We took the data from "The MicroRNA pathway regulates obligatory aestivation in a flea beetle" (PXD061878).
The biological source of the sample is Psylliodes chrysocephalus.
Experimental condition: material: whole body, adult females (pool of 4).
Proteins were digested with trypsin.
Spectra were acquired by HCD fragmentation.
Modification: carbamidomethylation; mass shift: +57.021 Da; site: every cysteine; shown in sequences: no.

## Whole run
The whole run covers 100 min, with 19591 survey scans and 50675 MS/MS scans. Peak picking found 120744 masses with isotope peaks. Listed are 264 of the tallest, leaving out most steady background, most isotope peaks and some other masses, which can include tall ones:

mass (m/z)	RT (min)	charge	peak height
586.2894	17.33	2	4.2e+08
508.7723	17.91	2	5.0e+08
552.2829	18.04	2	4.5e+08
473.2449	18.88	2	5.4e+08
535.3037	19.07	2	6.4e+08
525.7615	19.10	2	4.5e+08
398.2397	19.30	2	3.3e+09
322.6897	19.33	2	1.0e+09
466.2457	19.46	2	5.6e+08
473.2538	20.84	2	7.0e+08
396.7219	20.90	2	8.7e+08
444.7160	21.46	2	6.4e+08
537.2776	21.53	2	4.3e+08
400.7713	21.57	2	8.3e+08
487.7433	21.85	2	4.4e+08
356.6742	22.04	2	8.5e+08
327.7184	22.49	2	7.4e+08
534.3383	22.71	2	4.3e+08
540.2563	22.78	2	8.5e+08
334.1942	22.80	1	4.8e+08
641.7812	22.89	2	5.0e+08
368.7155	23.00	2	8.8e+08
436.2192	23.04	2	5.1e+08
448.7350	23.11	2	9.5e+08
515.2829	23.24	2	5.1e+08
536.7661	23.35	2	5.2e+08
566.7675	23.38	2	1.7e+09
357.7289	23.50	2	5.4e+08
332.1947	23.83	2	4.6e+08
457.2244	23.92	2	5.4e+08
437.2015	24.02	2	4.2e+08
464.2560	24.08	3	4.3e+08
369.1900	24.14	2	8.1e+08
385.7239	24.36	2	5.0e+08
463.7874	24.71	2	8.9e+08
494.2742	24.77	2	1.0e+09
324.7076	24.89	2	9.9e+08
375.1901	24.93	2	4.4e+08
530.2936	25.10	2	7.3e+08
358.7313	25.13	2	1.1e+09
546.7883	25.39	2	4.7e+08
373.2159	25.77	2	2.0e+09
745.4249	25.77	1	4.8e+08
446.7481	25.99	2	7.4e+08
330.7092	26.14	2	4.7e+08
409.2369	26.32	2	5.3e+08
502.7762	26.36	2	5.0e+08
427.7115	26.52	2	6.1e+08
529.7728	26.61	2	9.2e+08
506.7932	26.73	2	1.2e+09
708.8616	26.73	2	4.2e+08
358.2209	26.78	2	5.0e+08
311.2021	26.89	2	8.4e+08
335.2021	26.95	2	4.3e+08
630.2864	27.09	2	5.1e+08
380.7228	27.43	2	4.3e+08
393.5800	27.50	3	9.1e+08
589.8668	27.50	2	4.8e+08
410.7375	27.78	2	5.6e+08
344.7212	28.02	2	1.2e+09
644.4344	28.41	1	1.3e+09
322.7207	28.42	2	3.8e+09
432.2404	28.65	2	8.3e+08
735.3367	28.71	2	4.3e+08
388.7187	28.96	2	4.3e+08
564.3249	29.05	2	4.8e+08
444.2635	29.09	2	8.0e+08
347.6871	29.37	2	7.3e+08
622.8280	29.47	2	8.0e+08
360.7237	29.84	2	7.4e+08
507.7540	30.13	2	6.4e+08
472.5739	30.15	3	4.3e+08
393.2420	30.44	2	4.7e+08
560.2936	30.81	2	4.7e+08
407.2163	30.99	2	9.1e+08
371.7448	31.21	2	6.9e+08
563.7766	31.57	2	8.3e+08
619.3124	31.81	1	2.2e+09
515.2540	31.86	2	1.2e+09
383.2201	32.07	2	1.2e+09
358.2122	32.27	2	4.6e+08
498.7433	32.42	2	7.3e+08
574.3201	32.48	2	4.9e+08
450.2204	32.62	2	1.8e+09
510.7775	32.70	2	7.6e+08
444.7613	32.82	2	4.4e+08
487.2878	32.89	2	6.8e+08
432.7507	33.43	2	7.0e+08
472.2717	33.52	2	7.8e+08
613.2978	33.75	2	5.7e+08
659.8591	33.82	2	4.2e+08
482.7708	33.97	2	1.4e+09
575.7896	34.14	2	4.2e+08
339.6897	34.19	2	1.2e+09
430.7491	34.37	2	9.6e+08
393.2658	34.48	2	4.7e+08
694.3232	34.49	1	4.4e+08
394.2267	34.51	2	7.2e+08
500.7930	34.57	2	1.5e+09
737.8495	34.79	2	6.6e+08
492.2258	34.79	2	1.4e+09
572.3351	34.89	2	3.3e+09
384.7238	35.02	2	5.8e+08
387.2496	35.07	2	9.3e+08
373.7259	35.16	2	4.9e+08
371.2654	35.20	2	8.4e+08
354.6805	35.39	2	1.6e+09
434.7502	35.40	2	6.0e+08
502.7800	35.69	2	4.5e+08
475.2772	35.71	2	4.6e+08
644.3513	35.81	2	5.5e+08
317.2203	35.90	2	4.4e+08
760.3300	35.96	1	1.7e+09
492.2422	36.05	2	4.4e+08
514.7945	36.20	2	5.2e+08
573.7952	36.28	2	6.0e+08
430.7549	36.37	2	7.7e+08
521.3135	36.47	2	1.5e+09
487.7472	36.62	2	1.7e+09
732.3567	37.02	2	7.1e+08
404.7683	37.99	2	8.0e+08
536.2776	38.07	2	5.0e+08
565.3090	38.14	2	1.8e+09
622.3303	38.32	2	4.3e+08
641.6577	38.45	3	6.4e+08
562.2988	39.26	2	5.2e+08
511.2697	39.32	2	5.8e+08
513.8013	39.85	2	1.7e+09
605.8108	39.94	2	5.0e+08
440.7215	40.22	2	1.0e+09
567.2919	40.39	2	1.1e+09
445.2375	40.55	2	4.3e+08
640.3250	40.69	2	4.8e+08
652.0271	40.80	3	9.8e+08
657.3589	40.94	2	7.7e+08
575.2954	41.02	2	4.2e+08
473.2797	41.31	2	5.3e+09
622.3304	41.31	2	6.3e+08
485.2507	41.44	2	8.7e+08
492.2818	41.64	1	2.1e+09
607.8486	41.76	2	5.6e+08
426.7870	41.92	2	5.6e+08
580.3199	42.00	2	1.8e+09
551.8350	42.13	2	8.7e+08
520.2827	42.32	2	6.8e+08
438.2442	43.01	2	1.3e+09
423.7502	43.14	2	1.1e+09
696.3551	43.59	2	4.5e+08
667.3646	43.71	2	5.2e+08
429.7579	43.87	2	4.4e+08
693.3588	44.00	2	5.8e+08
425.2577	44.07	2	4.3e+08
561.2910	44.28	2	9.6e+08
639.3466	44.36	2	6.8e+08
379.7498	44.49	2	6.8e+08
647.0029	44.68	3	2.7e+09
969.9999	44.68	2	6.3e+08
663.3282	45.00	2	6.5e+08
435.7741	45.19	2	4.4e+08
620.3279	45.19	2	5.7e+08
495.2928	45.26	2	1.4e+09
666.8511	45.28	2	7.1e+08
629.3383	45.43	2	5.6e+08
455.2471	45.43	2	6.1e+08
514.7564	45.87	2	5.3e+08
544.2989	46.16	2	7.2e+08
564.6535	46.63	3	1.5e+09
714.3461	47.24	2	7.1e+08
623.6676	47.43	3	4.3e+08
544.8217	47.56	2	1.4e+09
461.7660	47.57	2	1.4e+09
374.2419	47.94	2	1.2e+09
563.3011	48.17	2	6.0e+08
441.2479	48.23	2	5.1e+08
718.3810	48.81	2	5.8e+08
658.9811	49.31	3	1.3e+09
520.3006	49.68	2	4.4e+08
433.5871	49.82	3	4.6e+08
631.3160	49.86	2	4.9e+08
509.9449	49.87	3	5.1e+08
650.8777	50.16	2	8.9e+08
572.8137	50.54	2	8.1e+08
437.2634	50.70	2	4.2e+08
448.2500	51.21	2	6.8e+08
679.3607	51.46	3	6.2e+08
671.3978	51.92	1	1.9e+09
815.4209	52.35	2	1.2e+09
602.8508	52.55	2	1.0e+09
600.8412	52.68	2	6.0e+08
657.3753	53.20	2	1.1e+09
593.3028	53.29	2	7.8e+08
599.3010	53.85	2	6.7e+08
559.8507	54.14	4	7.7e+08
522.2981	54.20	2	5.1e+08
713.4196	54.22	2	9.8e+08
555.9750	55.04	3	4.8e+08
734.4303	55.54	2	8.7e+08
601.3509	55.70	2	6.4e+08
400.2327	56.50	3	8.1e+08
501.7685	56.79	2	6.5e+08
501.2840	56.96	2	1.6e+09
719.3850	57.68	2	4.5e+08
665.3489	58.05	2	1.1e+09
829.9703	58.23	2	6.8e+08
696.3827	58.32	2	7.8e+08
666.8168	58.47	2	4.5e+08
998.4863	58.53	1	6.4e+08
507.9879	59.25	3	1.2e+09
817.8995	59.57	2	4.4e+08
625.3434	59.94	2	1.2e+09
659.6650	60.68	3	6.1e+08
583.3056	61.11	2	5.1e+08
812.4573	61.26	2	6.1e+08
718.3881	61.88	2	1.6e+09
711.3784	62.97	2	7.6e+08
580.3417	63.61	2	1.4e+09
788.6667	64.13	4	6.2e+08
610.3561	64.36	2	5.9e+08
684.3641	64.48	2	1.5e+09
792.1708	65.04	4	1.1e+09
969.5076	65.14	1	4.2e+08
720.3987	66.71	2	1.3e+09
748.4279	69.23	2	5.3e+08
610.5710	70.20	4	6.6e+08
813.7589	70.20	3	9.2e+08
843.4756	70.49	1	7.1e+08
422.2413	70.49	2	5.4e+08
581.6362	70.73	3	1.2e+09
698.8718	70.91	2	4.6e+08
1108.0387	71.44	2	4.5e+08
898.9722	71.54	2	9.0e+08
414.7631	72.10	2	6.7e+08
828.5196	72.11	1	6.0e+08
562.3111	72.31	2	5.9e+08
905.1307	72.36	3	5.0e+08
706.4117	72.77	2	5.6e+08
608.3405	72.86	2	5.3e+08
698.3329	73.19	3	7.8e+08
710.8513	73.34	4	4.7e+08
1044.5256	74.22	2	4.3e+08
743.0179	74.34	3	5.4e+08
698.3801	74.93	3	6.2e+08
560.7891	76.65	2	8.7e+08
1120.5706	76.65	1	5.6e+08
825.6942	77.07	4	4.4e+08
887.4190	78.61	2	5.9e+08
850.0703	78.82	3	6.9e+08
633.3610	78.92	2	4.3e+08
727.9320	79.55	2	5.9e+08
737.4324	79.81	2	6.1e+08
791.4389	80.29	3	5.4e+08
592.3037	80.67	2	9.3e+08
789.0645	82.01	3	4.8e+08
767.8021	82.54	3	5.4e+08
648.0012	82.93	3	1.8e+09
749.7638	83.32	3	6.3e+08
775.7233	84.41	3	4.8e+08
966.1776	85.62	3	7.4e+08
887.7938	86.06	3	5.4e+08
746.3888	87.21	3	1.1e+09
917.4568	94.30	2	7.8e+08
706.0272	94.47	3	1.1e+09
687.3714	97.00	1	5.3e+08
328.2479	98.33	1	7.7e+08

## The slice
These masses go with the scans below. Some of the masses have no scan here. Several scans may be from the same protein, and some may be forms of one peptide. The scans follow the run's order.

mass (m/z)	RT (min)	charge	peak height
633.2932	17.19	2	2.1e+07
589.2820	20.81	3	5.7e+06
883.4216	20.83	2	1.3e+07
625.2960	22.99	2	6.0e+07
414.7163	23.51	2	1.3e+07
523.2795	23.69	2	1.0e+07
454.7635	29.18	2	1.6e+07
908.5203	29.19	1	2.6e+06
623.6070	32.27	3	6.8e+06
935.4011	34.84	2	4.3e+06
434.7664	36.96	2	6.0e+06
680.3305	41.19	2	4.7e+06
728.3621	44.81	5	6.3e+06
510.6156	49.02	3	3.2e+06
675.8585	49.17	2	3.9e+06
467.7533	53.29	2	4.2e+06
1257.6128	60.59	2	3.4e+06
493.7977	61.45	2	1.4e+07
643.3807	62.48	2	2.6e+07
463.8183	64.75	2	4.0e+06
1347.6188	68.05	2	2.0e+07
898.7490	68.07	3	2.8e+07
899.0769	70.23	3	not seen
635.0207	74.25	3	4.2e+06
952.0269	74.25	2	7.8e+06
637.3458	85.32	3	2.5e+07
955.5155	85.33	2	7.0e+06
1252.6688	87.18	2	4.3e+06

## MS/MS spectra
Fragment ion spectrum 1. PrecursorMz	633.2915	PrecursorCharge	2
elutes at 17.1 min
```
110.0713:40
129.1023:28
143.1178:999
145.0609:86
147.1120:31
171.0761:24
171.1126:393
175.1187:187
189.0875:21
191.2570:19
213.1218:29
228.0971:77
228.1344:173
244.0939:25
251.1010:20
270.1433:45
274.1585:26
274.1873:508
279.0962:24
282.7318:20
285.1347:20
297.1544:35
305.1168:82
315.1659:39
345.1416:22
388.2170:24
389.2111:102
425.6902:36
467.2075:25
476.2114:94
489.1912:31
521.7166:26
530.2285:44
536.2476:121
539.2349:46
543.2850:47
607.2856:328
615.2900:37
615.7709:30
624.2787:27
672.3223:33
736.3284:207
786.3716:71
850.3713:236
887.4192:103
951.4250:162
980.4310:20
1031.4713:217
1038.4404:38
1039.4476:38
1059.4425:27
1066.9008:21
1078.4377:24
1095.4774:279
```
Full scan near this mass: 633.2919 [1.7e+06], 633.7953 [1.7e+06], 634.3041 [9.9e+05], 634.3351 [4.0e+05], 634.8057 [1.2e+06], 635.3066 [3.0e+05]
Best match: GIGSTNEAM(+15.99)DVR
Reliability: 99%
Marked peaks: 143.1178 a2+; 145.0609 internal-GS; 171.0761 internal-ST-H2O; 171.1126 b2+; 175.1187 y1+; 189.0875 internal-ST; 228.1344 b3+; 244.0939 internal-NE; 274.1873 y2+; 297.1544 b4-H2O+; 315.1659 b4+; 345.1416 internal-TNE; 389.2111 y3+; 425.6902 y7++; 467.2075 y8-H2O++; 476.2114 y8++; 536.2476 y4+; 539.2349 y10-H2O++; 543.2850 y5-CH4SO+; 607.2856 y5+; 624.2787 p-H2O++; 736.3284 y6+; 786.3716 y7-CH4SO+; 850.3713 y7+; 887.4192 y8-CH4SO+; 951.4250 y8+; 1031.4713 y10-CH4SO+; 1038.4404 y9+; 1039.4476 y9+ 13C; 1078.4377 y10-NH3+; 1095.4774 y10+

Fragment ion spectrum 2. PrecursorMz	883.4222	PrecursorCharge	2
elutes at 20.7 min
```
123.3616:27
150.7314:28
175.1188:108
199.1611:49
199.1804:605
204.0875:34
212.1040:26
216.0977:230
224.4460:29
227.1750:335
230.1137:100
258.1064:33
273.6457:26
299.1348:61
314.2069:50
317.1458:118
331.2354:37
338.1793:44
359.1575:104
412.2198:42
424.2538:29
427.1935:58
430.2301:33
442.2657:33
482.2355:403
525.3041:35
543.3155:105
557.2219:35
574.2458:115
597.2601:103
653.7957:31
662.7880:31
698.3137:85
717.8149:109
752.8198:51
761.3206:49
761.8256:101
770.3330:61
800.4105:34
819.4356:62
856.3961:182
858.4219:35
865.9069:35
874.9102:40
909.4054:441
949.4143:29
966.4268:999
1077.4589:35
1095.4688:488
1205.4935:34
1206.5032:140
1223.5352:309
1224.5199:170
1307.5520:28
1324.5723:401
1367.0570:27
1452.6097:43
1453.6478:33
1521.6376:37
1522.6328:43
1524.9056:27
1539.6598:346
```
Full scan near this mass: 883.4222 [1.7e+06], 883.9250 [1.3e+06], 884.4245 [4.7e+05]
Best match: IISQTQEGPNTDGSYR
Reliability: 99%
Marked peaks: 175.1188 y1+; 199.1804 a2+; 212.1040 internal-PN; 216.0977 internal-SQ; 227.1750 b2+; 230.1137 internal-QT; 258.1064 internal-QE; 299.1348 internal-SQT-H2O; 314.2069 b3+; 317.1458 internal-SQT; 338.1793 y2+; 359.1575 internal-TQE; 424.2538 b4-H2O+; 430.2301 internal-ISQT; 442.2657 b4+; 482.2355 y4+; 525.3041 b5-H2O+; 543.3155 b5+; 597.2601 y5+; 653.7957 y12-H2O++; 662.7880 y12++; 698.3137 y6+; 717.8149 y13-H2O++; 761.3206 y14-H2O++; 761.8256 y14-NH3++; 770.3330 y14++; 800.4105 b7+; 874.9102 p-NH3++; 909.4054 y8+; 949.4143 y9-NH3+; 966.4268 y9+; 1077.4589 y10-H2O+; 1095.4688 y10+; 1206.5032 y11-NH3+; 1223.5352 y11+; 1307.5520 y12-NH3+; 1324.5723 y12+; 1452.6097 y13+; 1521.6376 y14-H2O+; 1522.6328 y14-NH3+; 1539.6598 y14+

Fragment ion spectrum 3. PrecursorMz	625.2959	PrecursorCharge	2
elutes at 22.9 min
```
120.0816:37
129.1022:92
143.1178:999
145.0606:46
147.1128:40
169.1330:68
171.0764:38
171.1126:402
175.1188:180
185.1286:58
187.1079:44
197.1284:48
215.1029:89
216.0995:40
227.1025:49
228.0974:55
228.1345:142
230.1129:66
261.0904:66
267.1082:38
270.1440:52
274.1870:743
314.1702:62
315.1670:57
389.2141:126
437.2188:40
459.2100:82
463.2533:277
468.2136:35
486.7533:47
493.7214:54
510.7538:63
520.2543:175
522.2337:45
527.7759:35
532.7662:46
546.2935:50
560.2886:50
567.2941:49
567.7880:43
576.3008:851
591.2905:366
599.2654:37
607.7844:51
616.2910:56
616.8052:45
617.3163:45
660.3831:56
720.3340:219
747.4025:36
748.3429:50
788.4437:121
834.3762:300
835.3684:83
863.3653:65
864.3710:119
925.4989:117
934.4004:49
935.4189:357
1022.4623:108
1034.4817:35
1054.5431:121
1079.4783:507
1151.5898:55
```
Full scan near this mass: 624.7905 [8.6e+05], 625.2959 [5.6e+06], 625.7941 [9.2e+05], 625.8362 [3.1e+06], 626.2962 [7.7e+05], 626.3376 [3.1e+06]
Against scan 1, this peptide measures about 15.99 Da lighter. Shared peaks include that scan's b2+, b3+, b4+, y1+, y2+ and y3+. Moved by the same mass: that scan's y4+ to 520.2543, y5+ to 591.2905, y6+ to 720.3340, y7+ to 834.3762, y8+ to 935.4189.
Best match: GIGSTNEAMDVR
Reliability: 99%
Marked peaks: 143.1178 a2+; 145.0606 internal-GS; 171.1126 b2+; 175.1188 y1+; 187.1079 internal-DV-CO; 215.1029 internal-DV; 216.0995 internal-TN; 228.1345 b3+; 274.1870 y2+; 315.1670 b4+; 389.2141 y3+; 459.2100 y8-H2O++; 468.2136 y8++; 520.2543 y4+; 591.2905 y5+; 616.2910 p-H2O++; 720.3340 y6+; 834.3762 y7+; 935.4189 y8+; 1022.4623 y9+; 1079.4783 y10+

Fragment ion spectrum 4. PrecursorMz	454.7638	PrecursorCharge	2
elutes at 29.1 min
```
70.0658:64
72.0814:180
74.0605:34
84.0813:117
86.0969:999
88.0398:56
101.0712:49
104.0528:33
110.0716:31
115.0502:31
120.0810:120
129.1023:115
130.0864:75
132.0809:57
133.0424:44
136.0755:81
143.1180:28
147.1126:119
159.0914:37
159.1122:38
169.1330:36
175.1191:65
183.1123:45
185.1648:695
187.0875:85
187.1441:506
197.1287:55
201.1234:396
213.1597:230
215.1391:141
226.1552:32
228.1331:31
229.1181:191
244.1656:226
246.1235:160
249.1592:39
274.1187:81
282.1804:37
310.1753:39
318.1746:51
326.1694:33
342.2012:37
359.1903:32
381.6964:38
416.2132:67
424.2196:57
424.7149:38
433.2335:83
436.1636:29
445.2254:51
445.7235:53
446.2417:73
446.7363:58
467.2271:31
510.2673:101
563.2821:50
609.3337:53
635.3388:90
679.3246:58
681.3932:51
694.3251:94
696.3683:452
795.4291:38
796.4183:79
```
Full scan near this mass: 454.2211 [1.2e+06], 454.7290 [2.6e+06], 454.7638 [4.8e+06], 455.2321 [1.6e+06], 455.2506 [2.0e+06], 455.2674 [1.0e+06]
Best match: IVSVTFSR
Reliability: 98%
Marked peaks: 72.0814 imm. V; 74.0605 imm. T; 86.0969 imm. L/I; 120.0810 imm. F; 175.1191 y1+; 183.1123 internal-VT-H2O; 185.1648 a2+; 201.1234 internal-VT; 213.1597 b2+; 282.1804 b3-H2O+; 510.2673 y4+; 609.3337 y5+; 696.3683 y6+; 795.4291 y7+

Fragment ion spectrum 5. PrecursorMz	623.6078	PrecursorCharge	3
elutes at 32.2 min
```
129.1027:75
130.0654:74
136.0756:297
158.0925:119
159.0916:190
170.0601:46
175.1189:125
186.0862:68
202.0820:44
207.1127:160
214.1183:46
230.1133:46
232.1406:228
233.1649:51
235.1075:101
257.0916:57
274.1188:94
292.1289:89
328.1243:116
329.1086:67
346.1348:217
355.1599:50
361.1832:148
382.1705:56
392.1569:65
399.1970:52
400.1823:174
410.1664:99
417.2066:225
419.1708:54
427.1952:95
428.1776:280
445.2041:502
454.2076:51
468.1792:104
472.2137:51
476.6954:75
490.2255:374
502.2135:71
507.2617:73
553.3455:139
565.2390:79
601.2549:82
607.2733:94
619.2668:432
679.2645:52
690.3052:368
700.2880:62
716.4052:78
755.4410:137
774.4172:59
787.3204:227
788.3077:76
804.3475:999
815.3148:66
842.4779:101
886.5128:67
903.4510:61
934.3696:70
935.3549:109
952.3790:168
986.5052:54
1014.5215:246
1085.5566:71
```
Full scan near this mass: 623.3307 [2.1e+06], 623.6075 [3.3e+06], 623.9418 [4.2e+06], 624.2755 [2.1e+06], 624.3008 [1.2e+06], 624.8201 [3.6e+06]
Best match: WSYQTDNGINAEEEGR
Reliability: 99%
Marked peaks: 136.0756 imm. Y; 158.0925 y1-NH3+; 159.0916 imm. W; 175.1189 y1+; 186.0862 internal-NA; 230.1133 internal-QT; 232.1406 y2+; 274.1188 b2+; 292.1289 internal-YQ; 361.1832 y3+; 399.1970 internal-NGIN; 400.1823 internal-DNGI; 419.1708 b3-H2O+; 472.2137 y4-H2O+; 490.2255 y4+; 565.2390 b4+; 601.2549 y5-H2O+; 619.2668 y5+; 690.3052 y6+; 787.3204 y7-NH3+; 804.3475 y7+; 934.3696 b8-H2O+; 935.3549 b8-NH3+; 952.3790 b8+

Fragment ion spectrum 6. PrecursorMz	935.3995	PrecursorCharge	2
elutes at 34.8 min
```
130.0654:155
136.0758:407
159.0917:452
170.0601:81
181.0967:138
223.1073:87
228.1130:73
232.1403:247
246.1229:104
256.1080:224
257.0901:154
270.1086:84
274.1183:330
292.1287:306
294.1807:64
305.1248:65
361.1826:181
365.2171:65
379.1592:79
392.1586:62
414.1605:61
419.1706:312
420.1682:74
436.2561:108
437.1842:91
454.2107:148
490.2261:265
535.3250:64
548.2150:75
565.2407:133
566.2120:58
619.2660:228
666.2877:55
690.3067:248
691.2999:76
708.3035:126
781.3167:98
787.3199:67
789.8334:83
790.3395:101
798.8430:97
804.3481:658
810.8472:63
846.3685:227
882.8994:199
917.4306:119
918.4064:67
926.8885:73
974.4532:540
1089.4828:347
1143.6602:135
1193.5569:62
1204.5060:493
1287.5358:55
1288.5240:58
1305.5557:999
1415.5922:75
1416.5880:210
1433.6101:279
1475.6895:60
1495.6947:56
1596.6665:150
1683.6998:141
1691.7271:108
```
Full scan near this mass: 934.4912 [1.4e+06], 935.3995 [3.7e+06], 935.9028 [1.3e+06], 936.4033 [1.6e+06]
Against scan 5, the neutral mass is about 0.98 Da heavier. Shared peaks include scan 5's b2+, b4+, y2+, y3+, y4+, y5+, y6+ and y7+.
Best match: WSYQTDN(+0.98)GINAEEEGR
Reliability: 99%
Marked peaks: 136.0758 imm. Y; 159.0917 imm. W; 232.1403 y2+; 246.1229 a2+; 256.1080 b2-H2O+; 274.1183 b2+; 292.1287 internal-YQ; 361.1826 y3+; 379.1592 internal-SYQ; 419.1706 b3-H2O+; 437.1842 b3+; 490.2261 y4+; 548.2150 b4-NH3+; 565.2407 b4+; 619.2660 y5+; 666.2877 b5+; 690.3067 y6+; 708.3035 y13-H2O++; 781.3167 b6+; 787.3199 y7-NH3+; 789.8334 y14-H2O++; 790.3395 y14-H2O++ 13C; 798.8430 y14++; 804.3481 y7+; 917.4306 y8+; 926.8885 p-NH3++; 974.4532 y9+; 1089.4828 y10+; 1204.5060 y11+; 1287.5358 y12-H2O+; 1288.5240 y12-NH3+; 1305.5557 y12+; 1415.5922 y13-H2O+; 1416.5880 y13-NH3+; 1433.6101 y13+; 1596.6665 y14+; 1683.6998 y15+

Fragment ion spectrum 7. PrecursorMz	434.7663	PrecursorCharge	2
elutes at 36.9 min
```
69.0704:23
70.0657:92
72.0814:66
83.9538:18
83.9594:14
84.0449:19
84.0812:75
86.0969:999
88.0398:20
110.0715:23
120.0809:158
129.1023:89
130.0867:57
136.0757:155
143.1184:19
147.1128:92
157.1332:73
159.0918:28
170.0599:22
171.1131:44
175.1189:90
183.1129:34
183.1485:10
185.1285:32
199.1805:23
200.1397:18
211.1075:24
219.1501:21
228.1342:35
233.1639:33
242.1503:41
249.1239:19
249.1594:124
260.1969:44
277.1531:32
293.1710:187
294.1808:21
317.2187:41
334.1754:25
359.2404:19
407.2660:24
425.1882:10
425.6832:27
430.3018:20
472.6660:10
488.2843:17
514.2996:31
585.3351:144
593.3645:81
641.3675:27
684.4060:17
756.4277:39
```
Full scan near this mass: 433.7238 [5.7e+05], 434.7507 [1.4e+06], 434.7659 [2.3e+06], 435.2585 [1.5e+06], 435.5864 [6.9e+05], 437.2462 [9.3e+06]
Best match: LGIPEALR
Reliability: 95%
Marked peaks: 70.0657 imm. P; 84.0449 imm. E-H2O; 86.0969 imm. L/I; 143.1184 a2+; 157.1332 internal-AL-CO; 171.1131 b2+; 175.1189 y1+; 185.1285 internal-AL; 293.1710 y5++; 359.2404 y3+; 488.2843 y4+; 585.3351 y5+

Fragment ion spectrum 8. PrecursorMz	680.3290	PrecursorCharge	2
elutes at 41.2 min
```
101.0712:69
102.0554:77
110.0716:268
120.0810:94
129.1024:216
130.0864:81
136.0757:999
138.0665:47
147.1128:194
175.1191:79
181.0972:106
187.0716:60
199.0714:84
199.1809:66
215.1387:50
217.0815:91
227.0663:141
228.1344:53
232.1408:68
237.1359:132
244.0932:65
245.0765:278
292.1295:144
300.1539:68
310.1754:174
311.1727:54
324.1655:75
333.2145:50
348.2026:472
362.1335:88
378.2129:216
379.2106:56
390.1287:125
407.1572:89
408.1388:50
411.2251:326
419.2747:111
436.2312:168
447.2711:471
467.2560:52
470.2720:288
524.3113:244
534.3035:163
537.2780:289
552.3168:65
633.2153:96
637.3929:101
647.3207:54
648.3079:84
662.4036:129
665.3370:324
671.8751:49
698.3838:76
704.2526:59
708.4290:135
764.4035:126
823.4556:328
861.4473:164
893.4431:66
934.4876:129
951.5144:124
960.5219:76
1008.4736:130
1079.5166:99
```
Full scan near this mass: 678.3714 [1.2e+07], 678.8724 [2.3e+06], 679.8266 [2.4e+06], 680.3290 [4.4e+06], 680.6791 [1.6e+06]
Best match: EDYQDAIITYK at M+1
Reliability: 99%
Marked peaks: 101.0712 imm. Q; 102.0554 a1+; 129.1024 y1-H2O+; 130.0864 y1-NH3+; 136.0757 imm. Y; 147.1128 y1+; 187.0716 internal-DA; 215.1387 internal-IT; 217.0815 a2+; 227.0663 b2-H2O+; 244.0932 internal-QD; 245.0765 b2+; 292.1295 internal-YQ; 300.1539 internal-DAI; 310.1754 y2+; 390.1287 b3-H2O+; 407.1572 internal-DYQ; 408.1388 b3+; 411.2251 y3+; 467.2560 y8-H2O++; 524.3113 y4+; 633.2153 b5-H2O+; 637.3929 y5+; 704.2526 b6-H2O+; 708.4290 y6+; 823.4556 y7+; 934.4876 y8-NH3+; 951.5144 y8+

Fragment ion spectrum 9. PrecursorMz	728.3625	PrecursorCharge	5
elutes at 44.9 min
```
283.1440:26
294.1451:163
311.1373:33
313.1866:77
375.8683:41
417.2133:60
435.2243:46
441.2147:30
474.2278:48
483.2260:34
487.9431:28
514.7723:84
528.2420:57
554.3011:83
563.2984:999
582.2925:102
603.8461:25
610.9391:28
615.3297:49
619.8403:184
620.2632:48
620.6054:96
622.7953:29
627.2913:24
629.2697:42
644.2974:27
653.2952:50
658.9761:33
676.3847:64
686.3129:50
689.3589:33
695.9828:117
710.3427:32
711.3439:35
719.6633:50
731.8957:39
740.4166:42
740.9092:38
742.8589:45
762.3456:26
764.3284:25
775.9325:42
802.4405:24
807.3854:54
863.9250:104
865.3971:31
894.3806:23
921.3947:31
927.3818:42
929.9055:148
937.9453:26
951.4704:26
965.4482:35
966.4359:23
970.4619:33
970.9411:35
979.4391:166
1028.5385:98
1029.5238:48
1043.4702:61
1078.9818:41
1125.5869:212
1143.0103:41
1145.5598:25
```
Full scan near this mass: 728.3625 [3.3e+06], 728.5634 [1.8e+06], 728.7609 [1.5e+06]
Best match: APNTNMPTGVLHEHDDEVQAQIIPPEISKPSDR at M+2
Reliability: 90%
Marked peaks: 283.1440 b3+; 313.1866 internal-AQI; 375.8683 y10+++; 474.2278 y4+; 514.7723 y9++; 554.3011 y10-H2O++; 563.2984 y10++; 619.8403 y11++; 629.2697 b6+; 653.2952 b18+++; 676.3847 y12++; 689.3589 y6+; 695.9828 b19+++; 719.6633 b20+++; 731.8957 y13-NH3++; 740.4166 y13++; 762.3456 b21+++; 775.9325 y14++; 802.4405 y7+; 921.3947 b17-NH3++; 929.9055 b17++; 965.4482 b10-H2O+; 966.4359 b10-NH3+; 979.4391 b18++; 1028.5385 y9+; 1043.4702 b19++; 1078.9818 b20++; 1125.5869 y10+; 1143.0103 b21++

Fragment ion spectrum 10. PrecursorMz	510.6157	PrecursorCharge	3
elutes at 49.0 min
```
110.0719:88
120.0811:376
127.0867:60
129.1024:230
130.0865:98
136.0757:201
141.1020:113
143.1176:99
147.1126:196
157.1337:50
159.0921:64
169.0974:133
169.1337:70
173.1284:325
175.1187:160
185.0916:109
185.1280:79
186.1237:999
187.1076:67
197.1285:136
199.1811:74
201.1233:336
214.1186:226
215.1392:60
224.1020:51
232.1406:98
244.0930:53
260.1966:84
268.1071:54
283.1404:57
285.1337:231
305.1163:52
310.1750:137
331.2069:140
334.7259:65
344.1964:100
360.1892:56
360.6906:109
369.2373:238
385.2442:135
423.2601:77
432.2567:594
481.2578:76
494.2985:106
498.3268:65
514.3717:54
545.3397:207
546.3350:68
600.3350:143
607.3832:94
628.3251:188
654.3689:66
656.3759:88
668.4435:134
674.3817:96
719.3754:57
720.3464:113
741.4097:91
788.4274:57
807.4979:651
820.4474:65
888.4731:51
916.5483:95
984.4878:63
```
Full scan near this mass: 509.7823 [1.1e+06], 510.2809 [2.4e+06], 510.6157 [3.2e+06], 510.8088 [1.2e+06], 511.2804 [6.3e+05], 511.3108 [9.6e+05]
Best match: FHPVFINELTVGR at M+1
Reliability: 99%
Marked peaks: 110.0719 imm. H; 120.0811 imm. F; 175.1187 y1+; 232.1406 y2+; 285.1337 b2+; 331.2069 y3+; 344.1964 internal-PVF; 432.2567 y4+; 481.2578 b4+; 545.3397 y5+; 628.3251 b5+; 656.3759 y6-H2O+; 674.3817 y6+; 741.4097 b6+; 788.4274 y7+; 984.4878 b8+

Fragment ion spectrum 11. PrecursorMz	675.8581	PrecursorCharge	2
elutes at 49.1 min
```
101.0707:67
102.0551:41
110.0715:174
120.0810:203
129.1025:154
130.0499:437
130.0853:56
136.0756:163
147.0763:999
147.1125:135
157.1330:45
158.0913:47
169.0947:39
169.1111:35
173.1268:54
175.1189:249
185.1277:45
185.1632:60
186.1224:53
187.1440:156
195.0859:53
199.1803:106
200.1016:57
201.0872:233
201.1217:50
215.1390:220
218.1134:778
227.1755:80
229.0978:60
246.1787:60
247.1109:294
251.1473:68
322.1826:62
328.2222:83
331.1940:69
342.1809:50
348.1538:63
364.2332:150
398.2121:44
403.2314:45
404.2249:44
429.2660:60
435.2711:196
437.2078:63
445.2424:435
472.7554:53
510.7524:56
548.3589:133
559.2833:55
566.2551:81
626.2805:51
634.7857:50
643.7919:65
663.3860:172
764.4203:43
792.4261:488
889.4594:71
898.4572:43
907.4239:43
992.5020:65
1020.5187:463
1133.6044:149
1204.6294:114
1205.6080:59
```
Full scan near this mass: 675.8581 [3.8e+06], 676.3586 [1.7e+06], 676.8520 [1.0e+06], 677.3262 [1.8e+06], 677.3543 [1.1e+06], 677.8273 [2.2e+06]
Best match: LIHALDEPMLAQ
Reliability: 99%
Marked peaks: 101.0707 imm. Q; 102.0551 imm. E; 110.0715 imm. H; 130.0499 y1-NH3+; 147.0763 y1+; 157.1330 internal-AL-CO; 185.1277 internal-AL; 199.1803 a2+; 200.1016 y2-H2O+; 201.0872 y2-NH3+; 218.1134 y2+; 227.1755 b2+; 331.1940 y3+; 364.2332 b3+; 435.2711 b4+; 445.2424 b8++; 548.3589 b5+; 559.2833 y5+; 663.3860 b6+; 792.4261 b7+; 1020.5187 b9+; 1133.6044 b10+; 1204.6294 b11+

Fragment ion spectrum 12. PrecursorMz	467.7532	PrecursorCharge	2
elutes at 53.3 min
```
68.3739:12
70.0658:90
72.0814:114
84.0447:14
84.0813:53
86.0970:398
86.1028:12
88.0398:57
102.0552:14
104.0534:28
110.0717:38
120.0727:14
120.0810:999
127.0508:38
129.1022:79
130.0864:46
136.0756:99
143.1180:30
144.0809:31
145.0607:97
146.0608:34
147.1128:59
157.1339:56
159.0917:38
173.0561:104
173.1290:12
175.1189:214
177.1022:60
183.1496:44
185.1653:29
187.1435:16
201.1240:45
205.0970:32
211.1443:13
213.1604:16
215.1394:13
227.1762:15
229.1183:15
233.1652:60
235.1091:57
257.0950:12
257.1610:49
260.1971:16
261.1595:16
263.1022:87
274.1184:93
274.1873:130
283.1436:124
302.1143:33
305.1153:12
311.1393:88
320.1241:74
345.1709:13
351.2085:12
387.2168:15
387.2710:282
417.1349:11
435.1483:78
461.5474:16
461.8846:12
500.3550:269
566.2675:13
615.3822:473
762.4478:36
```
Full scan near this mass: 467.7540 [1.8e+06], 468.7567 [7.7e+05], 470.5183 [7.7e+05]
Best match: DGFDIIVR
Reliability: 99%
Marked peaks: 72.0814 imm. V; 86.0970 imm. L/I; 88.0398 a1+; 120.0810 imm. F; 145.0607 a2+; 173.0561 b2+; 175.1189 y1+; 177.1022 internal-GF-CO; 185.1653 internal-IV-CO; 201.1240 internal-DI-CO; 205.0970 internal-GF; 213.1604 internal-IV; 227.1762 internal-II; 229.1183 internal-DI; 235.1091 internal-FD-CO; 257.1610 y2-NH3+; 263.1022 internal-FD; 274.1873 y2+; 302.1143 b3-H2O+; 320.1241 b3+; 387.2710 y3+; 435.1483 b4+; 500.3550 y4+; 615.3822 y5+; 762.4478 y6+

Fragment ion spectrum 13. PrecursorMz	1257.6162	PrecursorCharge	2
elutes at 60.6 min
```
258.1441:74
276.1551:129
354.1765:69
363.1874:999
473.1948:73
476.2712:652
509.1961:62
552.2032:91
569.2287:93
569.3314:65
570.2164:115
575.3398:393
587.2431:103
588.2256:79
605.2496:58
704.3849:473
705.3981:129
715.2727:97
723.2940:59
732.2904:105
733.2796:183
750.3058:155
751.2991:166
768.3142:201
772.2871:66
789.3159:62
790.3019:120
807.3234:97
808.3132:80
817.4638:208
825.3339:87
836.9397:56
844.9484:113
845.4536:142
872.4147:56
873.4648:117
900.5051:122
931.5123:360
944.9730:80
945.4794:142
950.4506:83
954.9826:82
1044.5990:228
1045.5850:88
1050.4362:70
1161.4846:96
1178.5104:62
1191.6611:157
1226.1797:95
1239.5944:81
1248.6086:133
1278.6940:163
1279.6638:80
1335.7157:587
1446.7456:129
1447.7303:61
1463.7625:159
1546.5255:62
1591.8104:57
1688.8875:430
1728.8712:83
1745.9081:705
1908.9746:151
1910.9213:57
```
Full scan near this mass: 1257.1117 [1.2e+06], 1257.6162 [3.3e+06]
Best match: GTTSGSNYGPQQGSFLNIEVISEK at M+1
Reliability: 99%
Marked peaks: 258.1441 y2-H2O+; 276.1551 y2+; 354.1765 internal-PQQ; 363.1874 y3+; 473.1948 b6-H2O+; 476.2712 y4+; 575.3398 y5+; 587.2431 b7-H2O+; 588.2256 b7-NH3+; 605.2496 b7+; 704.3849 y6+; 750.3058 b8-H2O+; 751.2991 b8-NH3+; 768.3142 b8+; 807.3234 b9-H2O+; 808.3132 b9-NH3+; 817.4638 y7+; 825.3339 b9+; 844.9484 y15++; 845.4536 y15++ 13C; 873.4648 y16++; 931.5123 y8+; 954.9826 y17++; 1044.5990 y9+; 1050.4362 b11+; 1161.4846 b12-NH3+; 1178.5104 b12+; 1191.6611 y10+; 1248.6086 p-NH3++; 1278.6940 y11+; 1335.7157 y12+; 1446.7456 y13-NH3+; 1463.7625 y13+; 1591.8104 y14+; 1688.8875 y15+; 1728.8712 y16-NH3+; 1745.9081 y16+; 1908.9746 y17+

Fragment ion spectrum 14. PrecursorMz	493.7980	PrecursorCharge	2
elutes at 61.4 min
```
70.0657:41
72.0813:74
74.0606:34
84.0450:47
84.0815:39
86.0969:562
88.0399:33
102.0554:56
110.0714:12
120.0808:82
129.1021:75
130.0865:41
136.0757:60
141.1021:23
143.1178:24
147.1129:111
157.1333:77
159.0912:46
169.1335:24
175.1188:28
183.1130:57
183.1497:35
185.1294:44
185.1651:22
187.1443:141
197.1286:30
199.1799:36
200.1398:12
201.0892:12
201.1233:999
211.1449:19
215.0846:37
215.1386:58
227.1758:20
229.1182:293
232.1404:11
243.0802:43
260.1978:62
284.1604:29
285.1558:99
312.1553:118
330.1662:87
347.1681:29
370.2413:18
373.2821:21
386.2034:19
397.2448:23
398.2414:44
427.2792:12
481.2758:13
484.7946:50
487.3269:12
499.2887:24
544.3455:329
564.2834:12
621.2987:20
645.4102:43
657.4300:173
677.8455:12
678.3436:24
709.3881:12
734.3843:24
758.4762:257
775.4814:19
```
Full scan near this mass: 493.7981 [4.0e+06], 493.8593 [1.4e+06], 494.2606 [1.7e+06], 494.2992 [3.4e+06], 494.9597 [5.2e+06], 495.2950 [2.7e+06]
Best match: DLTIGNLLK
Reliability: 99%
Marked peaks: 74.0606 imm. T; 84.0815 imm. K-NH3; 86.0969 imm. L/I; 88.0399 a1+; 129.1021 y1-H2O+; 130.0865 y1-NH3+; 147.1129 y1+; 187.1443 internal-LT-CO; 197.1286 internal-LT-H2O; 199.1799 internal-LL-CO; 201.1233 a2+; 215.1386 internal-LT; 227.1758 internal-LL; 229.1182 b2+; 260.1978 y2+; 285.1558 internal-IGN; 312.1553 b3-H2O+; 330.1662 b3+; 373.2821 y3+; 386.2034 internal-TIGN; 398.2414 internal-IGNL; 427.2792 y8-H2O++; 484.7946 p-H2O++; 487.3269 y4+; 544.3455 y5+; 657.4300 y6+; 709.3881 b7-H2O+; 758.4762 y7+

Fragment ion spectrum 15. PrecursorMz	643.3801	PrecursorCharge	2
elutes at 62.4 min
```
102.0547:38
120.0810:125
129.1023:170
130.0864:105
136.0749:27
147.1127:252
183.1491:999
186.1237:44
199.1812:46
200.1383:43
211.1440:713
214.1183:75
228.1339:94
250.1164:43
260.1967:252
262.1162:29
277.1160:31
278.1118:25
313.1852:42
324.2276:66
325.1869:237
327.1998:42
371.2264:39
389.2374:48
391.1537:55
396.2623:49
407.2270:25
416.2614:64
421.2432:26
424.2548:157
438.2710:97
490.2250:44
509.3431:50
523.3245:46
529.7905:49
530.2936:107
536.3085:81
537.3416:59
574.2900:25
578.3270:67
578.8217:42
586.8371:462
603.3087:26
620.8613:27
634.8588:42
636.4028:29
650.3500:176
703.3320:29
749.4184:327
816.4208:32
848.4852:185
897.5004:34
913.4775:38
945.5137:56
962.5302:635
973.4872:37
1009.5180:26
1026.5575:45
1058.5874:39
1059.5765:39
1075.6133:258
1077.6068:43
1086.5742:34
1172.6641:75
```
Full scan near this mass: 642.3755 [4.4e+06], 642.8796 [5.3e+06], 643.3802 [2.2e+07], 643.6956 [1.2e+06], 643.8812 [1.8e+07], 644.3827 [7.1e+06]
Best match: LPINVVNFEIK
Reliability: 99%
Marked peaks: 102.0547 imm. E; 120.0810 imm. F; 129.1023 y1-H2O+; 130.0864 y1-NH3+; 147.1127 y1+; 183.1491 a2+; 186.1237 internal-NV-CO; 200.1383 internal-IN-CO; 211.1440 b2+; 214.1183 internal-NV; 228.1339 internal-IN; 260.1967 y2+; 262.1162 internal-NF; 277.1160 internal-FE; 313.1852 internal-NVV; 324.2276 b3+; 325.1869 internal-PIN; 327.1998 internal-INV; 371.2264 y3-H2O+; 389.2374 y3+; 421.2432 b4-NH3+; 424.2548 internal-PINV; 438.2710 b4+; 509.3431 a5+; 523.3245 internal-PINVV; 536.3085 y4+; 537.3416 b5+; 578.3270 y10-NH3++; 586.8371 y10++; 636.4028 b6+; 650.3500 y5+; 749.4184 y6+; 848.4852 y7+; 962.5302 y8+; 1026.5575 b9+; 1058.5874 y9-NH3+; 1075.6133 y9+; 1172.6641 y10+

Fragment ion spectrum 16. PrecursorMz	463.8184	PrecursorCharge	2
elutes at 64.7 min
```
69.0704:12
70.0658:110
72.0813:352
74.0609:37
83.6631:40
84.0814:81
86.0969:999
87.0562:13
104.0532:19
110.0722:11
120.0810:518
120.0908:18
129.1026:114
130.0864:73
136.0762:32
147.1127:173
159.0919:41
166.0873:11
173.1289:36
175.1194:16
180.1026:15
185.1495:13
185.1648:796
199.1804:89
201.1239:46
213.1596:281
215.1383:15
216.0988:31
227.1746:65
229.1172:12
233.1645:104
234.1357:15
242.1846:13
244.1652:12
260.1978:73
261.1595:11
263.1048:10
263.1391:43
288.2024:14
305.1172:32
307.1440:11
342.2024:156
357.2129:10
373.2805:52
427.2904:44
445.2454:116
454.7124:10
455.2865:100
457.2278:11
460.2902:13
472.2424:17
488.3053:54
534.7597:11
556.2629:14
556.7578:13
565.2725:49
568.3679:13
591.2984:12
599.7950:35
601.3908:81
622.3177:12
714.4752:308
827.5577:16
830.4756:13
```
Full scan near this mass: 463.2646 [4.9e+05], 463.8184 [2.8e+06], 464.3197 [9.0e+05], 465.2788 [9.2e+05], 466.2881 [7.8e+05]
Best match: VILIDILK
Reliability: 99%
Marked peaks: 72.0813 imm. V; 84.0814 imm. K-NH3; 86.0969 imm. L/I; 129.1026 y1-H2O+; 130.0864 y1-NH3+; 147.1127 y1+; 185.1648 a2+; 199.1804 internal-IL-CO; 201.1239 internal-ID-CO; 213.1596 b2+; 227.1746 internal-IL; 229.1172 internal-ID; 242.1846 y2-H2O+; 260.1978 y2+; 342.2024 internal-LID; 373.2805 y3+; 455.2865 internal-ILID; 488.3053 y4+; 601.3908 y5+; 714.4752 y6+; 827.5577 y7+

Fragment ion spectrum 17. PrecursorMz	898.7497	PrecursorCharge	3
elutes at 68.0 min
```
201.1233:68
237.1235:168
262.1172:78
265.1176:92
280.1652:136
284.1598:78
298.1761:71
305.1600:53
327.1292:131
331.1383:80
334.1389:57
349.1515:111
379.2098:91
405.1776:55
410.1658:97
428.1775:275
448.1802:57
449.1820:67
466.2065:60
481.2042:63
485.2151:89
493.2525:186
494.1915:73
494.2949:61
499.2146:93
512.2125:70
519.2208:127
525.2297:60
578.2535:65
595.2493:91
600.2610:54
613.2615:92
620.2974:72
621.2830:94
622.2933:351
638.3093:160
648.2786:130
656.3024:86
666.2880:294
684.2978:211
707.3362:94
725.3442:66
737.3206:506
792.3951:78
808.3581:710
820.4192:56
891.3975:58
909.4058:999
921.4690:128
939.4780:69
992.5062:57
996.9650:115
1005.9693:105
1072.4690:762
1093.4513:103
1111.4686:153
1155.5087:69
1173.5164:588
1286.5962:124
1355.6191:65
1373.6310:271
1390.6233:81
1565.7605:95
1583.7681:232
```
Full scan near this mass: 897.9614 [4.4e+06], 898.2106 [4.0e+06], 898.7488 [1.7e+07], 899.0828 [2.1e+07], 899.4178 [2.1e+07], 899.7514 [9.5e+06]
Best match: GGFSYTAPDNTPISLTYTADENGFR
Reliability: 99%
Marked peaks: 201.1233 internal-IS; 237.1235 internal-YT-CO; 262.1172 b3+; 265.1176 internal-YT; 280.1652 internal-PIS-H2O; 298.1761 internal-PIS; 305.1600 y2-NH3+; 327.1292 internal-PDN; 331.1383 b4-H2O+; 349.1515 b4+; 379.2098 y3+; 428.1775 internal-PDNT; 448.1802 internal-ENGF; 493.2525 y4+; 499.2146 internal-FSYT; 512.2125 b5+; 525.2297 internal-PDNTP; 578.2535 y10-H2O++; 595.2493 b6-H2O+; 613.2615 b6+; 622.2933 y5+; 638.3093 internal-PDNTPI; 656.3024 a7+; 666.2880 b7-H2O+; 684.2978 b7+; 737.3206 y6+; 792.3951 y14++; 808.3581 y7+; 891.3975 y8-H2O+; 909.4058 y8+; 996.9650 y18-H2O++; 1005.9693 y18++; 1072.4690 y9+; 1093.4513 b11-H2O+; 1111.4686 b11+; 1155.5087 y10-H2O+; 1173.5164 y10+; 1286.5962 y11+; 1355.6191 y12-H2O+; 1373.6310 y12+; 1390.6233 b14-H2O+; 1565.7605 y14-H2O+; 1583.7681 y14+

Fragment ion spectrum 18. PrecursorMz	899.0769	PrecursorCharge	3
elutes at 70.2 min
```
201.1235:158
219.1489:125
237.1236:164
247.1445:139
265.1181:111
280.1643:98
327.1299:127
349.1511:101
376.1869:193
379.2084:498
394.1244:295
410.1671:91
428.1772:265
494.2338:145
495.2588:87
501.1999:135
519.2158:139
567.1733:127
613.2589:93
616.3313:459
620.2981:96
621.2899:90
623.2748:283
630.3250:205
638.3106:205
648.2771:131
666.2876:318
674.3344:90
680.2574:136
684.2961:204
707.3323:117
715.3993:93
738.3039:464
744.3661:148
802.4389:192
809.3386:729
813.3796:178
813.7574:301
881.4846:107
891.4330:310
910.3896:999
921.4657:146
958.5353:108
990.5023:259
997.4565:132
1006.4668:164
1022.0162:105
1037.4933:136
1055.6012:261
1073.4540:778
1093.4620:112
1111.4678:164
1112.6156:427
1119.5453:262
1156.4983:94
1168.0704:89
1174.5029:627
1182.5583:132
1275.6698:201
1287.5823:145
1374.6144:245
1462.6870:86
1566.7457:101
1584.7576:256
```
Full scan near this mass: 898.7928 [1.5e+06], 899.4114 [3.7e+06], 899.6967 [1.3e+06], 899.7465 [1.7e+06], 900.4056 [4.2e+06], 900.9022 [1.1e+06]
Relative to scan 17, the neutral mass is about 0.98 Da heavier. Recurring here: scan 17's b4+, b6+, b7+, b11+ and y3+. Moved by the same mass: scan 17's y4+ to 494.2338, y5+ to 623.2748, y6+ to 738.3039, y7+ to 809.3386, y8+ to 910.3896.
Best match: GGFSYTAPDNTPISLTYTADEN(+0.98)GFR
Reliability: 99%
Marked peaks: 201.1235 internal-IS; 237.1236 internal-YT-CO; 265.1181 internal-YT; 327.1299 internal-PDN; 349.1511 b4+; 379.2084 y3+; 428.1772 internal-PDNT; 494.2338 y4+; 613.2589 b6+; 623.2748 y5+; 638.3106 internal-PDNTPI; 666.2876 b7-H2O+; 684.2961 b7+; 738.3039 y6+; 809.3386 y7+; 891.4330 y16-H2O++; 910.3896 y8+; 997.4565 y18-H2O++; 1006.4668 y18++; 1073.4540 y9+; 1093.4620 b11-H2O+; 1111.4678 b11+; 1156.4983 y10-H2O+; 1174.5029 y10+; 1287.5823 y11+; 1374.6144 y12+; 1566.7457 y14-H2O+; 1584.7576 y14+

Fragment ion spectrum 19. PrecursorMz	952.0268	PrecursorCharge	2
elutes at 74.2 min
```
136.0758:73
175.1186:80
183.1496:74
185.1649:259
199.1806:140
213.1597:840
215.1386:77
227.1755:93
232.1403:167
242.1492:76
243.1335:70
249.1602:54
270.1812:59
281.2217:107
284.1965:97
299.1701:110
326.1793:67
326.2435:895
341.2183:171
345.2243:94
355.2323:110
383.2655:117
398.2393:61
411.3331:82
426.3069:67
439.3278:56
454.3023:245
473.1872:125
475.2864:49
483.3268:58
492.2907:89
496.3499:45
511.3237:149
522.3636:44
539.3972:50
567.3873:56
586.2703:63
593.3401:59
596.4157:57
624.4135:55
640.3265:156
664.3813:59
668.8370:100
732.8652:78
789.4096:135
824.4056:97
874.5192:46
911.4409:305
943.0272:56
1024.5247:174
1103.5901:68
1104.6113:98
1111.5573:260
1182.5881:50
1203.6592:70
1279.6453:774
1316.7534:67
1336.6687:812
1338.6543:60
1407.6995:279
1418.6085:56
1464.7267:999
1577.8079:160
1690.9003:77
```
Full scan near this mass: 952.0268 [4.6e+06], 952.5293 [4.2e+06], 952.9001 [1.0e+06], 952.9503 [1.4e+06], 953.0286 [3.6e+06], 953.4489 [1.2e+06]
Best match: IVLIGAGPASLSCATFLGR
Reliability: 99%
Marked peaks: 175.1186 y1+; 185.1649 a2+; 199.1806 internal-LI-CO; 213.1597 b2+; 227.1755 internal-LI; 232.1403 y2+; 242.1492 internal-IGA; 284.1965 internal-LIG; 299.1701 internal-IGAG; 326.2435 b3+; 345.2243 y3+; 355.2323 internal-LIGA; 383.2655 internal-VLIG; 411.3331 a4+; 439.3278 b4+; 492.2907 y4+; 496.3499 b5+; 567.3873 b6+; 593.3401 y5+; 596.4157 a7+; 624.4135 b7+; 640.3265 y12++; 664.3813 y6+; 668.8370 y13++; 732.8652 y15++; 789.4096 y16++; 824.4056 y7+; 911.4409 y8+; 943.0272 p-H2O++; 1024.5247 y9+; 1111.5573 y10+; 1182.5881 y11+; 1279.6453 y12+; 1336.6687 y13+; 1407.6995 y14+; 1464.7267 y15+; 1577.8079 y16+; 1690.9003 y17+

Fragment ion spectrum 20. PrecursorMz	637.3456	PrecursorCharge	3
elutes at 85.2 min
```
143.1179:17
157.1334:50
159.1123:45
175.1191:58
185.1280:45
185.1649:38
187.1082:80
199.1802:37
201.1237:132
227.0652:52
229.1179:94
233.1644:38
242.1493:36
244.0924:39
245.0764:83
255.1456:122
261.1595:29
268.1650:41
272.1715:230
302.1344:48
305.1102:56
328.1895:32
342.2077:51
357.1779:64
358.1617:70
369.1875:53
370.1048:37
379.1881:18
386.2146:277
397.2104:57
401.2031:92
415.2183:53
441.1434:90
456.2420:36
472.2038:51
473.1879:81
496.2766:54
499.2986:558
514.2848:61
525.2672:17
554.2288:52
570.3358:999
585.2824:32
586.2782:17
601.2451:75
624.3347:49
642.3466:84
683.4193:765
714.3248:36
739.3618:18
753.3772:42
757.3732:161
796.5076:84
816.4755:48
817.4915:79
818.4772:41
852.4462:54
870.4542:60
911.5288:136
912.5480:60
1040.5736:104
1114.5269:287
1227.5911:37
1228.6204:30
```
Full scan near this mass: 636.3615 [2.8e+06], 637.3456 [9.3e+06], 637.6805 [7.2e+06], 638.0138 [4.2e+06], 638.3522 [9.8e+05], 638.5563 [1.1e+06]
Best match: VSVDLQDIEDILALNPR
Reliability: 99%
Marked peaks: 157.1334 internal-LA-CO; 159.1123 a2+; 175.1191 y1+; 185.1280 internal-LA; 187.1082 b2+; 201.1237 internal-DL-CO; 227.0652 internal-ED-H2O; 229.1179 internal-DL; 242.1493 internal-LQ; 244.0924 internal-QD; 245.0764 internal-ED; 255.1456 y2-NH3+; 268.1650 b3-H2O+; 272.1715 y2+; 302.1344 internal-SVD; 328.1895 internal-VDL; 357.1779 internal-DLQ; 358.1617 internal-DIE; 369.1875 y3-NH3+; 386.2146 y3+; 401.2031 b4+; 415.2183 internal-SVDL; 456.2420 internal-VDLQ; 472.2038 internal-DLQD; 473.1879 internal-DIED; 496.2766 b5-H2O+; 499.2986 y4+; 514.2848 b5+; 570.3358 y5+; 624.3347 b6-H2O+; 642.3466 b6+; 683.4193 y6+; 739.3618 b7-H2O+; 757.3732 b7+; 796.5076 y7+; 852.4462 b8-H2O+; 870.4542 b8+; 911.5288 y8+; 1040.5736 y9+; 1114.5269 b10+

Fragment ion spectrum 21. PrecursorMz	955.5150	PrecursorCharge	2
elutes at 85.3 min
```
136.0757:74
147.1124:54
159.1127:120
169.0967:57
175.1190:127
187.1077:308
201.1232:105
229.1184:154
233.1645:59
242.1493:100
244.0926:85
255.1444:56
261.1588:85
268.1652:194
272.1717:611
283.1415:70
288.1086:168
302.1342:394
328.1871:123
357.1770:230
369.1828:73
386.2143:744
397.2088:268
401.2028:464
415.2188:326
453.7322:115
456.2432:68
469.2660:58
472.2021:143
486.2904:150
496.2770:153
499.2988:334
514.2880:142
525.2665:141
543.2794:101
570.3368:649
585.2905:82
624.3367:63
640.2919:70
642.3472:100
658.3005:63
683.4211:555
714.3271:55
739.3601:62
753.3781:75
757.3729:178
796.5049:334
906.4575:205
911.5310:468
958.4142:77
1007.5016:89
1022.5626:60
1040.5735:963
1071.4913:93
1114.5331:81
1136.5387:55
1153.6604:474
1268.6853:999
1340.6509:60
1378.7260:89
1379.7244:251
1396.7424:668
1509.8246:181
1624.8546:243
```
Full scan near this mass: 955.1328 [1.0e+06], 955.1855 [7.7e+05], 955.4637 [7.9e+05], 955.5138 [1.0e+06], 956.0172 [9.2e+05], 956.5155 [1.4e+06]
Same neutral mass as scan 20, at another charge and at about the same time. Recurring here: scan 20's y2+, y3+, y4+, y5+, y6+, y7+, y8+ and y9+.
Best match: VSVDLQDIEDILALNPR
Reliability: 99%
Marked peaks: 159.1127 a2+; 169.0967 b2-H2O+; 175.1190 y1+; 187.1077 b2+; 201.1232 internal-DL-CO; 229.1184 internal-DL; 242.1493 internal-LQ; 244.0926 internal-QD; 255.1444 y2-NH3+; 268.1652 b3-H2O+; 272.1717 y2+; 302.1342 internal-SVD; 328.1871 internal-VDL; 357.1770 internal-DLQ; 386.2143 y3+; 401.2028 b4+; 415.2188 internal-SVDL; 456.2432 internal-VDLQ; 472.2021 internal-DLQD; 486.2904 a5+; 496.2770 b5-H2O+; 499.2988 y4+; 514.2880 b5+; 570.3368 y5+; 624.3367 b6-H2O+; 642.3472 b6+; 683.4211 y6+; 739.3601 b7-H2O+; 757.3729 b7+; 796.5049 y7+; 911.5310 y8+; 1022.5626 y9-H2O+; 1040.5735 y9+; 1114.5331 b10+; 1153.6604 y10+; 1268.6853 y11+; 1378.7260 y12-H2O+; 1379.7244 y12-NH3+; 1396.7424 y12+; 1509.8246 y13+; 1624.8546 y14+

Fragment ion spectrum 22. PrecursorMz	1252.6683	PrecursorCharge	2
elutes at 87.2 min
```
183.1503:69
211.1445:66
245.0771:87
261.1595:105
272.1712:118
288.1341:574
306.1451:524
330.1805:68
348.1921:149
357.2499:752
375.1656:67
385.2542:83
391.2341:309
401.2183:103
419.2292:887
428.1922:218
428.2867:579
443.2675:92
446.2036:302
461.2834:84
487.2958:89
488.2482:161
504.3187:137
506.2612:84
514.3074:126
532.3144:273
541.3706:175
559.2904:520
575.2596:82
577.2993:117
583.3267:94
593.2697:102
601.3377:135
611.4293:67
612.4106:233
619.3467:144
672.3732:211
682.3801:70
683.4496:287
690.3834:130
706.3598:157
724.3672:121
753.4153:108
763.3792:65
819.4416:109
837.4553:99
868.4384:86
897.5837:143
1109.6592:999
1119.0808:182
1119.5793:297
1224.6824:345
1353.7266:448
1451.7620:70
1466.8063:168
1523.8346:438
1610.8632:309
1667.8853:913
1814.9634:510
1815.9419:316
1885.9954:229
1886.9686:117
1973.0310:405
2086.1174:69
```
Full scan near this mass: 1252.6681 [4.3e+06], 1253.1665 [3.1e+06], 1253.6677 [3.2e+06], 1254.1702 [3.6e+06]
Best match: ASFLISAFGSGLEDPDTIAALAPLK
Reliability: 99%
Marked peaks: 183.1503 internal-PL-CO; 211.1445 internal-PL; 245.0771 internal-ED; 261.1595 internal-FL; 288.1341 b3-H2O+; 306.1451 b3+; 330.1805 internal-SFL-H2O; 348.1921 internal-SFL; 357.2499 y3+; 391.2341 a4+; 401.2183 b4-H2O+; 419.2292 b4+; 428.2867 y4+; 504.3187 a5+; 514.3074 b5-H2O+; 532.3144 b5+; 541.3706 y5+; 601.3377 b6-H2O+; 612.4106 y6+; 619.3467 b6+; 672.3732 b7-H2O+; 683.4496 y7+; 690.3834 b7+; 753.4153 y15-H2O++; 819.4416 b8-H2O+; 837.4553 b8+; 897.5837 y9+; 1109.6592 y11+; 1224.6824 y12+; 1353.7266 y13+; 1466.8063 y14+; 1523.8346 y15+; 1610.8632 y16+; 1667.8853 y17+; 1814.9634 y18+; 1885.9954 y19+; 1973.0310 y20+; 2086.1174 y21+

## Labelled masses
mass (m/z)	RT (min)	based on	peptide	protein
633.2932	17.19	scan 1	GIGSTNEAM(+15.99)DVR	Uncharacterized protein (A0A9P0CRV6)
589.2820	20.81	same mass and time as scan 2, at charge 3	IISQTQEGPNTDGSYR	Uncharacterized protein (A0A9P0CRV6)
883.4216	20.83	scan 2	IISQTQEGPNTDGSYR	Uncharacterized protein (A0A9P0CRV6)
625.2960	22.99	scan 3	GIGSTNEAMDVR	Uncharacterized protein (A0A9P0CRV6)
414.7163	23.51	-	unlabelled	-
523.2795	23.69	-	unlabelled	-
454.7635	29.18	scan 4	IVSVTFSR	Dihydropyrimidine dehydrogenase [NADP(+)] (A0A9P0D0K9)
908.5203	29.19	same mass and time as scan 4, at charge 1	IVSVTFSR	Dihydropyrimidine dehydrogenase [NADP(+)] (A0A9P0D0K9)
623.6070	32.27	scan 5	WSYQTDNGINAEEEGR	Uncharacterized protein (A0A9P0CRV6)
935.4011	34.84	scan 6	WSYQTDN(+0.98)GINAEEEGR	Uncharacterized protein (A0A9P0CRV6)
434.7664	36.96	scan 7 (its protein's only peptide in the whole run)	LGIPEALR	Rab GTPase-activating protein 1-like (A0A9P0CZH1) (rests on one peptide)
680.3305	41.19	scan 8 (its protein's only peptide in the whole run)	EDYQDAIITYK at M+1	Fatty acid desaturase domain-containing protein (A0A9P0G8C7) (rests on one peptide)
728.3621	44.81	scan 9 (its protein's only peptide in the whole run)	APNTNMPTGVLHEHDDEVQAQIIPPEISKPSDR at M+2	Fatty acid desaturase domain-containing protein (A0A9P0G8C7) (rests on one peptide)
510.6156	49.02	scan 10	FHPVFINELTVGR at M+1	PUM-HD domain-containing protein (A0A9P0GGS3)
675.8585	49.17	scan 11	LIHALDEPMLAQ	Dihydropyrimidine dehydrogenase [NADP(+)] (A0A9P0D0K9)
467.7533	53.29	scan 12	DGFDIIVR	PUM-HD domain-containing protein (A0A9P0GGS3)
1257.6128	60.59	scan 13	GTTSGSNYGPQQGSFLNIEVISEK at M+1	Dihydropyrimidine dehydrogenase [NADP(+)] (A0A9P0D0K9)
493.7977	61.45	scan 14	DLTIGNLLK	Dihydropyrimidine dehydrogenase [NADP(+)] (A0A9P0D0K9)
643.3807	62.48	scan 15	LPINVVNFEIK	Dihydropyrimidine dehydrogenase [NADP(+)] (A0A9P0D0K9)
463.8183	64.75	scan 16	VILIDILK	PUM-HD domain-containing protein (A0A9P0GGS3)
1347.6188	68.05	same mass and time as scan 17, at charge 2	GGFSYTAPDNTPISLTYTADENGFR	Uncharacterized protein (A0A9P0CRV6)
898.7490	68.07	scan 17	GGFSYTAPDNTPISLTYTADENGFR	Uncharacterized protein (A0A9P0CRV6)
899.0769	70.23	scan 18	GGFSYTAPDNTPISLTYTADEN(+0.98)GFR	Uncharacterized protein (A0A9P0CRV6)
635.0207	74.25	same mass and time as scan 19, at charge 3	IVLIGAGPASLSCATFLGR	Dihydropyrimidine dehydrogenase [NADP(+)] (A0A9P0D0K9)
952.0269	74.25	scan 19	IVLIGAGPASLSCATFLGR	Dihydropyrimidine dehydrogenase [NADP(+)] (A0A9P0D0K9)
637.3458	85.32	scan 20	VSVDLQDIEDILALNPR	Dihydropyrimidine dehydrogenase [NADP(+)] (A0A9P0D0K9)
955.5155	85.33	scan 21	VSVDLQDIEDILALNPR	Dihydropyrimidine dehydrogenase [NADP(+)] (A0A9P0D0K9)
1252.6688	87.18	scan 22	ASFLISAFGSGLEDPDTIAALAPLK	Dihydropyrimidine dehydrogenase [NADP(+)] (A0A9P0D0K9)

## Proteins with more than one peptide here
- Scans 1, 2, 3, 5, 6, 17 and 18: 4 peptides of Uncharacterized protein (PSYICH_LOCUS6057, A0A9P0CRV6). These scans cover residues 31-62 and 65-101 of its 135 residues.
- Scans 4, 11, 13, 14, 15, 19, 20, 21 and 22: 8 peptides of Dihydropyrimidine dehydrogenase [NADP(+)] (PSYICH_LOCUS12909, A0A9P0D0K9). These scans cover residues 4-20, 185-203, 231-241, 260-268, 403-410, 431-455, 590-613 and 1030-1041 of its 1041 residues.
- Scans 8 and 9: 2 peptides of Fatty acid desaturase domain-containing protein (PSYICH_LOCUS1723, A0A9P0G8C7). These scans cover residues 2-34 and 337-347 of its 349 residues.
- Scans 10, 12 and 16: 3 peptides of PUM-HD domain-containing protein (PSYICH_LOCUS8521, A0A9P0GGS3). These scans cover residues 138-145, 431-438 and 465-477 of its 657 residues.